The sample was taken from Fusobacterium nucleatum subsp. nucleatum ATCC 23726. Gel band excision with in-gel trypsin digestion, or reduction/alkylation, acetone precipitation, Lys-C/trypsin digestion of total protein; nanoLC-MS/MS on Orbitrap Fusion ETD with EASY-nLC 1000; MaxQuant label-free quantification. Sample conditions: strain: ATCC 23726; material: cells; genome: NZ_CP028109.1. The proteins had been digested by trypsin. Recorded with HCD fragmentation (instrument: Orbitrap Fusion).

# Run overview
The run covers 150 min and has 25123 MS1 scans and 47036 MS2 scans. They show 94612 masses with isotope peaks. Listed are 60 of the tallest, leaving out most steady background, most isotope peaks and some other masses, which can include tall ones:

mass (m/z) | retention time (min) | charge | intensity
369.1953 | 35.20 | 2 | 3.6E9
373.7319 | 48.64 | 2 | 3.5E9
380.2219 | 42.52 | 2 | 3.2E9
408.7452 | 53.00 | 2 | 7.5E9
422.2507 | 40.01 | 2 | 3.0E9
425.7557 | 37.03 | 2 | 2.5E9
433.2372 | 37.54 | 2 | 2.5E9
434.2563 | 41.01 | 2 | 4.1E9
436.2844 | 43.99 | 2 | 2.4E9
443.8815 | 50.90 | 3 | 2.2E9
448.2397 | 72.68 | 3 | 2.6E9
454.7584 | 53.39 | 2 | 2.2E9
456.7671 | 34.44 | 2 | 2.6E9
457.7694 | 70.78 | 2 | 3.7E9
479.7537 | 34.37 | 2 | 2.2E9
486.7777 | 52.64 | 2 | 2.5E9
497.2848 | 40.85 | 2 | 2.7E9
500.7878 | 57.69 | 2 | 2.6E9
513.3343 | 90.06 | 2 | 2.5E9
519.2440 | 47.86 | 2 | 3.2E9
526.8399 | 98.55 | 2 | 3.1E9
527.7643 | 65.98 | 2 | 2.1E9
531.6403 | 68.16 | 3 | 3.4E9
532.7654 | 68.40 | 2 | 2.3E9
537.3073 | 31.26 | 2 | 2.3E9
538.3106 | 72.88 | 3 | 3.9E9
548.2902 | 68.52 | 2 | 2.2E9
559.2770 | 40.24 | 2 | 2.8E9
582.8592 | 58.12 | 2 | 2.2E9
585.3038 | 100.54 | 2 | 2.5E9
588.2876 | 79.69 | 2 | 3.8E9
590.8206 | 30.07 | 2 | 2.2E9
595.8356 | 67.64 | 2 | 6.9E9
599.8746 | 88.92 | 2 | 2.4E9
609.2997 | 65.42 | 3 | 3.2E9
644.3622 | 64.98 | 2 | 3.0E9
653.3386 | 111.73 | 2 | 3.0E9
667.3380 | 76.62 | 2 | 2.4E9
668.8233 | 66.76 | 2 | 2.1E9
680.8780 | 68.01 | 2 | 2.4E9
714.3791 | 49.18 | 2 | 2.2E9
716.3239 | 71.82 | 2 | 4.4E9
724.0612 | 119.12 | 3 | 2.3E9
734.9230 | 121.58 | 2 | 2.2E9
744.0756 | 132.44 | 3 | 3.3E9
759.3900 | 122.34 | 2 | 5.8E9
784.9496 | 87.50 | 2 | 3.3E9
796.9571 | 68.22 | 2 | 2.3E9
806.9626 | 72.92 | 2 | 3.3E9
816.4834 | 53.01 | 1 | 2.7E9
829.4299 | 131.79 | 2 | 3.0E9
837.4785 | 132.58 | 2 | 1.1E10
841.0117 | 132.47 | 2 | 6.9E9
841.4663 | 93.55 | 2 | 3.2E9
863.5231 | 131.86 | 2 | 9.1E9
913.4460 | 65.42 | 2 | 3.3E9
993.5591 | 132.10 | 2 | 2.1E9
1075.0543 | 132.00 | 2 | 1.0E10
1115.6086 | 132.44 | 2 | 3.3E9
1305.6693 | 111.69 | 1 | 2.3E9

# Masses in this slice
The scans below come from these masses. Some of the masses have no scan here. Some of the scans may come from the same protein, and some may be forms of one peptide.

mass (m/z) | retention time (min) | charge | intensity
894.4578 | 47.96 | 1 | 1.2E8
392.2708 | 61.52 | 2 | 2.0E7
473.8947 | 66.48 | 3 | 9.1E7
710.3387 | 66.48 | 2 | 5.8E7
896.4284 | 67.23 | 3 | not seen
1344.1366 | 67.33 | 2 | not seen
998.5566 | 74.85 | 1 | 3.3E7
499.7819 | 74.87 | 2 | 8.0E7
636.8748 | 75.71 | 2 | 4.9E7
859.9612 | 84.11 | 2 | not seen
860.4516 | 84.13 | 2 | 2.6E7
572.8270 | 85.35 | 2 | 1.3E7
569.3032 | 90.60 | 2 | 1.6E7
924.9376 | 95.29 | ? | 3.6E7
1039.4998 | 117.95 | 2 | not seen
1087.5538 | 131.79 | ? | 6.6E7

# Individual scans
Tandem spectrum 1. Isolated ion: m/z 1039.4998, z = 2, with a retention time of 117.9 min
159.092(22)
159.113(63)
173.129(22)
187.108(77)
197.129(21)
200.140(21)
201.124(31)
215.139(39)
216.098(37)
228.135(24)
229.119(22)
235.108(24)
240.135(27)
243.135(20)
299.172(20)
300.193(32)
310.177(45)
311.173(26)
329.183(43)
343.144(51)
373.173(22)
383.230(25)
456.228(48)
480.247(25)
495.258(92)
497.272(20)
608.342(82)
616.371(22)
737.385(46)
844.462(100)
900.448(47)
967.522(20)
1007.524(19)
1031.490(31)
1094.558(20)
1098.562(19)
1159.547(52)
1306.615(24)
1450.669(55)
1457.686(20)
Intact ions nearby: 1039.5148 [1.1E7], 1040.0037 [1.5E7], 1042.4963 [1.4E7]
Assignment: GSIDFTESFSYPMNLLEK, probability 0.90
Protein: Stage II sporulation protein E (rsbU, D5RCK9)
Assignments: {"616.371": "y5+", "844.462": "y7+", "1007.524": "y8+", "1094.558": "y9+", "373.173": "b4+", "240.135": "b3-H2O+"}
Likely interfering peptide: SVLTNLGSFGAMYELGQYK [z=2] - b2+ 187.108, b3+ 300.193, y2+ 310.177, y4+ 495.258, y5+ 608.342, y6+ 737.385, y7+ 900.448, y8+ 1031.490, y10+ 1159.547, y11+ 1306.615, y13+ 1450.669

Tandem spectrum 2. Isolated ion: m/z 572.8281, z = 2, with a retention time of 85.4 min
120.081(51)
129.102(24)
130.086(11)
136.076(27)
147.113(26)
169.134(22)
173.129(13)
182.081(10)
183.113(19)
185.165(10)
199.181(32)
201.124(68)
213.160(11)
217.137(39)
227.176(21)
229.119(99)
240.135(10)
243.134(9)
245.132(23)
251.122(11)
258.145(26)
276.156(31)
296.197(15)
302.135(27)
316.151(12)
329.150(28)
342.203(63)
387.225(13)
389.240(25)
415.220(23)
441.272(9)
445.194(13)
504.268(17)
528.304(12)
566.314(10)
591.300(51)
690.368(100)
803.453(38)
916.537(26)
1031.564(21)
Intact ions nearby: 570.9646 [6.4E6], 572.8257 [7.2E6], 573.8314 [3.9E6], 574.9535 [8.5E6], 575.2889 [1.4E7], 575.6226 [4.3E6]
Assignment: IDLIVSDIEK, probability 0.99
Protein: Transporter, MotA/TolQ/ExbB proton channel family protein (HMPREF0397_1028, D5RCU3)
Assignments: {"147.113": "y1+", "276.156": "y2+", "389.240": "y3+", "504.268": "y4+", "591.300": "y5+", "690.368": "y6+", "803.453": "y7+", "916.537": "y8+", "1031.564": "y9+", "229.119": "b2+", "342.203": "b3+", "129.102": "y1-H2O+", "130.086": "y1-NH3+", "258.145": "y2-H2O+", "201.124": "a2+", "185.165": "internal-IV-CO", "199.181": "internal-LI-CO", "213.160": "internal-IV", "227.176": "internal-LI", "243.134": "internal-IE", "302.135": "internal-VSD", "316.151": "internal-SDI", "415.220": "internal-IVSD", "441.272": "internal-DLIV", "445.194": "internal-SDIE"}

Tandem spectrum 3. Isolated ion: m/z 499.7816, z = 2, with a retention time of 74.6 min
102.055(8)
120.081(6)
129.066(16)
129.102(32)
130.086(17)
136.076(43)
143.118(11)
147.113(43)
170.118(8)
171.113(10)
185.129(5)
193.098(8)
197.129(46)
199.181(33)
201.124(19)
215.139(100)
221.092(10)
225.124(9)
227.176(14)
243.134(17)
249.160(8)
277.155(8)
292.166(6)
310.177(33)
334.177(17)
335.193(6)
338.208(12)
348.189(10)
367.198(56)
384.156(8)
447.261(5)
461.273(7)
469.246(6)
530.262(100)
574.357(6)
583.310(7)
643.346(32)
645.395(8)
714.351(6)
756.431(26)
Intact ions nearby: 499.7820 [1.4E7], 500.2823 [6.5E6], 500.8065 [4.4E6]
Assignment: EILIYGYK, probability 0.99
Protein: Transporter, MotA/TolQ/ExbB proton channel family protein (HMPREF0397_1028, D5RCU3)
Assignments: {"147.113": "y1+", "310.177": "y2+", "367.198": "y3+", "530.262": "y4+", "643.346": "y5+", "756.431": "y6+", "243.134": "b2+", "129.102": "y1-H2O+", "130.086": "y1-NH3+", "292.166": "y2-H2O+", "225.124": "b2-H2O+", "338.208": "b3-H2O+", "102.055": "a1+", "215.139": "a2+", "193.098": "internal-YG-CO", "199.181": "internal-IL-CO", "221.092": "internal-YG", "227.176": "internal-IL", "249.160": "internal-IY-CO", "277.155": "internal-IY", "334.177": "internal-IYG", "384.156": "internal-YGY", "447.261": "internal-LIYG", "136.076": "Y immonium"}

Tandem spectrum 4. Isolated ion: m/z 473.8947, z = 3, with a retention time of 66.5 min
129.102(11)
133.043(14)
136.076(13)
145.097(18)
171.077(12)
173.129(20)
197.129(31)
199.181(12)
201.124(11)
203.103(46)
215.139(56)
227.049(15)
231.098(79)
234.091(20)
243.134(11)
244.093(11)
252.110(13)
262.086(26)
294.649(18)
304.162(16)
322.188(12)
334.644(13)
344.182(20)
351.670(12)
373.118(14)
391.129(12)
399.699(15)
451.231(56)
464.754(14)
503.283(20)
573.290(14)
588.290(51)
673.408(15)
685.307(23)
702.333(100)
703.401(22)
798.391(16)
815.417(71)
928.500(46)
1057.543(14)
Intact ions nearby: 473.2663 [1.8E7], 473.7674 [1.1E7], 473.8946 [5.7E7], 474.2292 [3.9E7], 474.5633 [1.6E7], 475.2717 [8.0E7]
Assignment: TC[Carbamidomethyl]TELLNHFRE, probability 0.99
Protein: Transporter, MotA/TolQ/ExbB proton channel family protein (HMPREF0397_1028, D5RCU3)
Assignments: {"304.162": "y2+", "451.231": "y3+", "588.290": "y4+", "294.649": "y4++", "702.333": "y5+", "351.670": "y5++", "815.417": "y6+", "928.500": "y7+", "464.754": "y7++", "1057.543": "y8+", "262.086": "b2+", "685.307": "y5-NH3+", "798.391": "y6-NH3+", "399.699": "y6-NH3++", "234.091": "a2+", "203.103": "internal-TE-CO", "215.139": "internal-EL-CO", "231.098": "internal-TE", "243.134": "internal-EL", "252.110": "internal-NH", "344.182": "internal-TEL", "373.118": "internal-C[Carbamidomethyl]TE-H2O", "391.129": "internal-C[Carbamidomethyl]TE", "133.043": "C(cam) immonium"}

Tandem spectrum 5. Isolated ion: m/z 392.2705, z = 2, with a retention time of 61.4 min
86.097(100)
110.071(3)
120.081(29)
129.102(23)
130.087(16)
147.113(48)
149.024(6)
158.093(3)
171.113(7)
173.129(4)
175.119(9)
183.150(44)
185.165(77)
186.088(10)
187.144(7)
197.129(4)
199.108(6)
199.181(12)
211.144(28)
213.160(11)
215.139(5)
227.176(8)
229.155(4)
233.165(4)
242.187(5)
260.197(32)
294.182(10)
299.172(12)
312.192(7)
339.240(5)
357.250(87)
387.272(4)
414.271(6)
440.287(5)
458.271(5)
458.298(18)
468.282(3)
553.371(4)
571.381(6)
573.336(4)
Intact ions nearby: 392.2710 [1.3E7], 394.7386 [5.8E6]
Assignment: VIITPLK, probability 0.99
Protein: Stage II sporulation protein E (rsbU, D5RCK9)
Assignments: {"147.113": "y1+", "260.197": "y2+", "357.250": "y3+", "458.298": "y4+", "571.381": "y5+", "213.160": "b2+", "129.102": "y1-H2O+", "130.087": "y1-NH3+", "242.187": "y2-H2O+", "339.240": "y3-H2O+", "440.287": "y4-H2O+", "553.371": "y5-H2O+", "185.165": "a2+", "171.113": "internal-TP-CO", "183.150": "internal-PL-CO", "187.144": "internal-IT-CO", "197.129": "internal-IT-H2O", "199.108": "internal-TP", "199.181": "internal-II-CO", "211.144": "internal-PL", "215.139": "internal-IT", "227.176": "internal-II", "294.182": "internal-ITP-H2O", "312.192": "internal-ITP", "86.097": "L/I immonium"}

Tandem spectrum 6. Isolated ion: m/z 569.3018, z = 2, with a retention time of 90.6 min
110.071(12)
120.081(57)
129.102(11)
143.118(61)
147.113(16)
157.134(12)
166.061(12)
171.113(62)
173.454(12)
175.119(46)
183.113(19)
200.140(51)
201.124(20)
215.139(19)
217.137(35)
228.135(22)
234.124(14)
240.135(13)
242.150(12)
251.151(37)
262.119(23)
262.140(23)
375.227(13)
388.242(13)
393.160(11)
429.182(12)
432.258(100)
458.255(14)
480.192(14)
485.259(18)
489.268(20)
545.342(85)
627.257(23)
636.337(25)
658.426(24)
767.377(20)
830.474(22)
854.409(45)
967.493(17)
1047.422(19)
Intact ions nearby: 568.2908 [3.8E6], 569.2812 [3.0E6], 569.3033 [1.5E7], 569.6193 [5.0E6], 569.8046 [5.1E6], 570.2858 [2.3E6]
Assignment: VALSMFNIDK, probability 0.99
Protein: Stage II sporulation protein E (rsbU, D5RCK9)
Assignments: {"147.113": "y1+", "262.140": "y2+", "375.227": "y3+", "489.268": "y4+", "636.337": "y5+", "767.377": "y6+", "854.409": "y7+", "967.493": "y8+", "171.113": "b2+", "129.102": "y1-H2O+", "143.118": "a2+", "393.160": "internal-MFN", "480.192": "internal-SMFN", "120.081": "F immonium"}
Likely interfering peptide: IHSEC[Carbamidomethyl]FTGDILGSLR [z=3] - y1+ 175.119, b2+ 251.151, y4+ 432.258, y5+ 545.342, b5+ 627.257, y6+ 658.426, y8+ 830.474, b9+ 1047.422

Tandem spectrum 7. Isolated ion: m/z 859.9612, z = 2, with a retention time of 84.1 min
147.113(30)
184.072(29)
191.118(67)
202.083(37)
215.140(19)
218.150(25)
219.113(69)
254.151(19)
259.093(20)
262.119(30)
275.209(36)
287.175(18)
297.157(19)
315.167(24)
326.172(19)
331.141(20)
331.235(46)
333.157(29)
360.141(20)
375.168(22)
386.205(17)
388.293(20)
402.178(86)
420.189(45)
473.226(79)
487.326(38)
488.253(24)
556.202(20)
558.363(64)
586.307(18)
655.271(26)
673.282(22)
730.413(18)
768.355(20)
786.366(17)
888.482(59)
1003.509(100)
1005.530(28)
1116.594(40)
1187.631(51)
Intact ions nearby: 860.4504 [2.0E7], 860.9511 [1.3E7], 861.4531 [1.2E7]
Assignment: AFNSIALNGTGDAGVLAK, probability 0.99
Protein: Transporter, MotA/TolQ/ExbB proton channel family protein (HMPREF0397_1028, D5RCU3)
Assignments: {"147.113": "y1+", "218.150": "y2+", "331.235": "y3+", "487.326": "y5+", "558.363": "y6+", "730.413": "y8+", "888.482": "y10+", "219.113": "b2+", "333.157": "b3+", "420.189": "b4+", "402.178": "b4-H2O+", "191.118": "a2+", "184.072": "internal-NS-H2O", "202.083": "internal-NS", "262.119": "internal-FN", "297.157": "internal-NSI-H2O", "315.167": "internal-NSI", "386.205": "internal-NSIA"}

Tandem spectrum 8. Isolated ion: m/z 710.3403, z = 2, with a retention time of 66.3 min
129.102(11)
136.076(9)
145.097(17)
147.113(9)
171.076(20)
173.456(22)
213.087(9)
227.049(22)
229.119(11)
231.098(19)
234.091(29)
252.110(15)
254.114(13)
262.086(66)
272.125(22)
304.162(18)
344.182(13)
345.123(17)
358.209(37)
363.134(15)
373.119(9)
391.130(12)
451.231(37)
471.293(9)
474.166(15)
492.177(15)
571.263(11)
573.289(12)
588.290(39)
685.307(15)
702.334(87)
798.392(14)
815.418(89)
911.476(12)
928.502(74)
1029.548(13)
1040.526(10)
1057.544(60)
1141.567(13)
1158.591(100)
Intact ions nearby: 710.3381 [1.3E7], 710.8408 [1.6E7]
The same neutral mass as scan 4, at another charge and at about the same time. The peaks in common include scan 4's b2+, y2+, y3+, y4+, y5+, y6+, y7+ and y8+.
Assignment: TC[Carbamidomethyl]TELLNHFRE, probability 0.99
Protein: Transporter, MotA/TolQ/ExbB proton channel family protein (HMPREF0397_1028, D5RCU3)
Assignments: {"304.162": "y2+", "451.231": "y3+", "588.290": "y4+", "702.334": "y5+", "815.418": "y6+", "928.502": "y7+", "1057.544": "y8+", "1158.591": "y9+", "262.086": "b2+", "363.134": "b3+", "492.177": "b4+", "571.263": "y4-NH3+", "685.307": "y5-NH3+", "798.392": "y6-NH3+", "911.476": "y7-NH3+", "1040.526": "y8-NH3+", "1141.567": "y9-NH3+", "345.123": "b3-H2O+", "474.166": "b4-H2O+", "234.091": "a2+", "213.087": "internal-TE-H2O", "231.098": "internal-TE", "252.110": "internal-NH", "344.182": "internal-TEL", "373.119": "internal-C[Carbamidomethyl]TE-H2O", "391.130": "internal-C[Carbamidomethyl]TE"}

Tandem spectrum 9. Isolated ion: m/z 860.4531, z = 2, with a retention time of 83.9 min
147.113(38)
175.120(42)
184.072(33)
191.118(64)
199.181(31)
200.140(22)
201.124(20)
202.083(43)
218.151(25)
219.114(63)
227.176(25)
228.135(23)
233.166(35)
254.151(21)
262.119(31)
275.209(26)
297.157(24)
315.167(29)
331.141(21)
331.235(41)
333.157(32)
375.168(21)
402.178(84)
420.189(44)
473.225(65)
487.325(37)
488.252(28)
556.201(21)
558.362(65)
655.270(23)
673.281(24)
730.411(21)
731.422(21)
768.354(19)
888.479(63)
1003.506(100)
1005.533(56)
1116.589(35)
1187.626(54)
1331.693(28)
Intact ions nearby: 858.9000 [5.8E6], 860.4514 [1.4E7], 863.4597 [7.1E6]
Against scan 7, this peptide measures about 0.98 Da heavier. Shared peaks include scan 7's b4+, y1+, y2+, y3+, y5+, y6+, y8+ and y10+.
Assignment: AFNSIALN[Deamidated]GTGDAGVLAK, probability 0.99
Protein: Transporter, MotA/TolQ/ExbB proton channel family protein (HMPREF0397_1028, D5RCU3)
Assignments: {"147.113": "y1+", "218.151": "y2+", "331.235": "y3+", "487.325": "y5+", "558.362": "y6+", "730.411": "y8+", "888.479": "y10+", "1003.506": "y11+", "1116.589": "y12+", "1187.626": "y13+", "219.114": "b2+", "333.157": "b3+", "420.189": "b4+", "200.140": "y2-H2O+", "201.124": "y2-NH3+", "402.178": "b4-H2O+", "191.118": "a2+", "184.072": "internal-NS-H2O", "202.083": "internal-NS", "228.135": "internal-AGV", "262.119": "internal-FN", "297.157": "internal-NSI-H2O", "315.167": "internal-NSI"}

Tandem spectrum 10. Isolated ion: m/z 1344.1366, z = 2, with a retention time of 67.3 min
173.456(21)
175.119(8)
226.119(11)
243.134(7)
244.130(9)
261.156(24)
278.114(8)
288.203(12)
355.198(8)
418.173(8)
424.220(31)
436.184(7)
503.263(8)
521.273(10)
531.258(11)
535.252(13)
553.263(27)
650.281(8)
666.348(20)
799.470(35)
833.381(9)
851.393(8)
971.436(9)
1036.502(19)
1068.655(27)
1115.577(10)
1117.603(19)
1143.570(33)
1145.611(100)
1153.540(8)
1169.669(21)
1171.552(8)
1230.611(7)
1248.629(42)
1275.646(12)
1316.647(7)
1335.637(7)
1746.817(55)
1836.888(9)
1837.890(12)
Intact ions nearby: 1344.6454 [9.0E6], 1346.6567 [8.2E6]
Assignment: AGYGSISSQPEKEETEQSIIEYNK, probability 0.90
Protein: LytR/CpsA/Psr regulator C-terminal domain-containing protein (HMPREF0397_1146, D5RD61)
Assignments: {"261.156": "y2+", "424.220": "y3+", "553.263": "y4+", "666.348": "y5+", "1836.888": "y15+", "436.184": "b5+", "851.393": "b9+", "244.130": "y2-NH3+", "535.252": "y4-H2O+", "418.173": "b5-H2O+", "531.258": "b6-H2O+", "833.381": "b9-H2O+", "1335.637": "prec-NH3++", "278.114": "internal-GYG", "355.198": "internal-PEK", "1837.890": "y15+ M+1"}

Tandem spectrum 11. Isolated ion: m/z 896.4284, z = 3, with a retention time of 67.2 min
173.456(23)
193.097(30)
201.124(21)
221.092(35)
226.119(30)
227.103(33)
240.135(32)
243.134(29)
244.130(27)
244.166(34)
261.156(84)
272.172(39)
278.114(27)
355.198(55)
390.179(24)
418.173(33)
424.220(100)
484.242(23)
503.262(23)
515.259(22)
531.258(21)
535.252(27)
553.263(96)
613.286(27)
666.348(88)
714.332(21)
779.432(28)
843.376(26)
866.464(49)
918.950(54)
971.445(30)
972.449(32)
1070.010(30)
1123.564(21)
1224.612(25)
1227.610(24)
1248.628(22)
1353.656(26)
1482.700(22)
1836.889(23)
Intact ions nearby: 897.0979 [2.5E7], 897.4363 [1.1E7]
The same neutral mass as scan 10, in a different charge state and at about the same time. Shared peaks include scan 10's y2+, y3+, y4+, y5+ and y15+.
Assignment: AGYGSISSQPEKEETEQSIIEYNK, probability 0.99
Protein: LytR/CpsA/Psr regulator C-terminal domain-containing protein (HMPREF0397_1146, D5RD61)
Assignments: {"261.156": "y2+", "424.220": "y3+", "553.263": "y4+", "666.348": "y5+", "779.432": "y6+", "866.464": "y7+", "1123.564": "y9+", "1224.612": "y10+", "1353.656": "y11+", "1482.700": "y12+", "1836.889": "y15+", "918.950": "y15++", "1070.010": "y18++", "244.130": "y2-NH3+", "535.252": "y4-H2O+", "418.173": "b5-H2O+", "531.258": "b6-H2O+", "193.097": "internal-GY-CO", "201.124": "internal-SI", "221.092": "internal-GY", "226.119": "internal-QP", "227.103": "internal-PE", "243.134": "internal-IE", "278.114": "internal-YN", "355.198": "internal-PEK", "484.242": "internal-PEKE", "613.286": "internal-PEKEE", "714.332": "internal-PEKEET"}

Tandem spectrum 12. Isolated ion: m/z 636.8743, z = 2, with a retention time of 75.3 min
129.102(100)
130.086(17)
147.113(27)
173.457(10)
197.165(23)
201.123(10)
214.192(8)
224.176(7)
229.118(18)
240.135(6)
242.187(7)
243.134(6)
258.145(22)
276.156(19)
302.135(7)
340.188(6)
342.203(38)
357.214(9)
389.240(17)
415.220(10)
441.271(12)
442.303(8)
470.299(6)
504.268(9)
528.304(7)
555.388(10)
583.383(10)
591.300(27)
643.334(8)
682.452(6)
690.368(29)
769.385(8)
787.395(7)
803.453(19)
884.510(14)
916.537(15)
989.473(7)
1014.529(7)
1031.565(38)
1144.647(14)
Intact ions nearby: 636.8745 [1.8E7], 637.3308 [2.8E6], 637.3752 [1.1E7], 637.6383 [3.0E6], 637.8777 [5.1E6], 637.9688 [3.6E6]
Compared with scan 2, the neutral mass is about 128.09 Da heavier. Shared peaks include that scan's y2+, y3+, y4+, y5+, y6+, y7+, y8+ and y9+. Moved by the same mass: that scan's b2+ to 357.214 (b3+ here), b3+ to 470.299 (b4+ here).
Assignment: KIDLIVSDIEK, probability 0.99
Protein: Transporter, MotA/TolQ/ExbB proton channel family protein (HMPREF0397_1028, D5RCU3)
Assignments: {"147.113": "y1+", "276.156": "y2+", "389.240": "y3+", "504.268": "y4+", "591.300": "y5+", "690.368": "y6+", "803.453": "y7+", "916.537": "y8+", "1031.565": "y9+", "1144.647": "y10+", "242.187": "b2+", "357.214": "b3+", "470.299": "b4+", "583.383": "b5+", "682.452": "b6+", "884.510": "b8+", "129.102": "y1-H2O+", "130.086": "y1-NH3+", "258.145": "y2-H2O+", "1014.529": "y9-NH3+", "224.176": "b2-H2O+", "340.188": "b3-NH3+", "214.192": "a2+", "442.303": "a4+", "555.388": "a5+", "201.123": "internal-ID-CO", "229.118": "internal-ID", "243.134": "internal-IE", "302.135": "internal-VSD", "342.203": "internal-IDL", "415.220": "internal-IVSD", "441.271": "internal-DLIV"}

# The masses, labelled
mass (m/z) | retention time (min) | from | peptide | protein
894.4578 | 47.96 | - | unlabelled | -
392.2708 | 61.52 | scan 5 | VIITPLK | rsbU
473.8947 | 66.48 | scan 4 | TC[Carbamidomethyl]TELLNHFRE | Transporter, MotA/TolQ/ExbB proton channel family protein (D5RCU3)
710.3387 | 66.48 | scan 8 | TC[Carbamidomethyl]TELLNHFRE | Transporter, MotA/TolQ/ExbB proton channel family protein (D5RCU3)
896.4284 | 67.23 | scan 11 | AGYGSISSQPEKEETEQSIIEYNK | LytR/CpsA/Psr regulator C-terminal domain-containing protein (D5RD61)
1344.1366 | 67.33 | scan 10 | AGYGSISSQPEKEETEQSIIEYNK | LytR/CpsA/Psr regulator C-terminal domain-containing protein (D5RD61)
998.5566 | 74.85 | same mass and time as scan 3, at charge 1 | EILIYGYK | Transporter, MotA/TolQ/ExbB proton channel family protein (D5RCU3)
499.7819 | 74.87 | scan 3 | EILIYGYK | Transporter, MotA/TolQ/ExbB proton channel family protein (D5RCU3)
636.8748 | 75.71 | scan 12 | KIDLIVSDIEK | Transporter, MotA/TolQ/ExbB proton channel family protein (D5RCU3)
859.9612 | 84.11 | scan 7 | AFNSIALNGTGDAGVLAK | Transporter, MotA/TolQ/ExbB proton channel family protein (D5RCU3)
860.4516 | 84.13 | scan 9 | AFNSIALN[Deamidated]GTGDAGVLAK | Transporter, MotA/TolQ/ExbB proton channel family protein (D5RCU3)
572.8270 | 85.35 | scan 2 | IDLIVSDIEK | Transporter, MotA/TolQ/ExbB proton channel family protein (D5RCU3)
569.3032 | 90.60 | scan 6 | VALSMFNIDK | rsbU
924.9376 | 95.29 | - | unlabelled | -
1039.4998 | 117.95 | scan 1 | GSIDFTESFSYPMNLLEK | rsbU
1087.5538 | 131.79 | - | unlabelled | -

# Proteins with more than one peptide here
- Scans 1, 5 and 6: 3 peptides of Stage II sporulation protein E (rsbU, D5RCK9). These scans cover residues 122-131, 166-183 and 208-214 of its 507 residues.
- Scans 2, 3, 4, 7, 8, 9 and 12: 5 peptides of Transporter, MotA/TolQ/ExbB proton channel family protein (HMPREF0397_1028, D5RCU3). These scans cover residues 76-83, 136-153 and 182-203 of its 203 residues.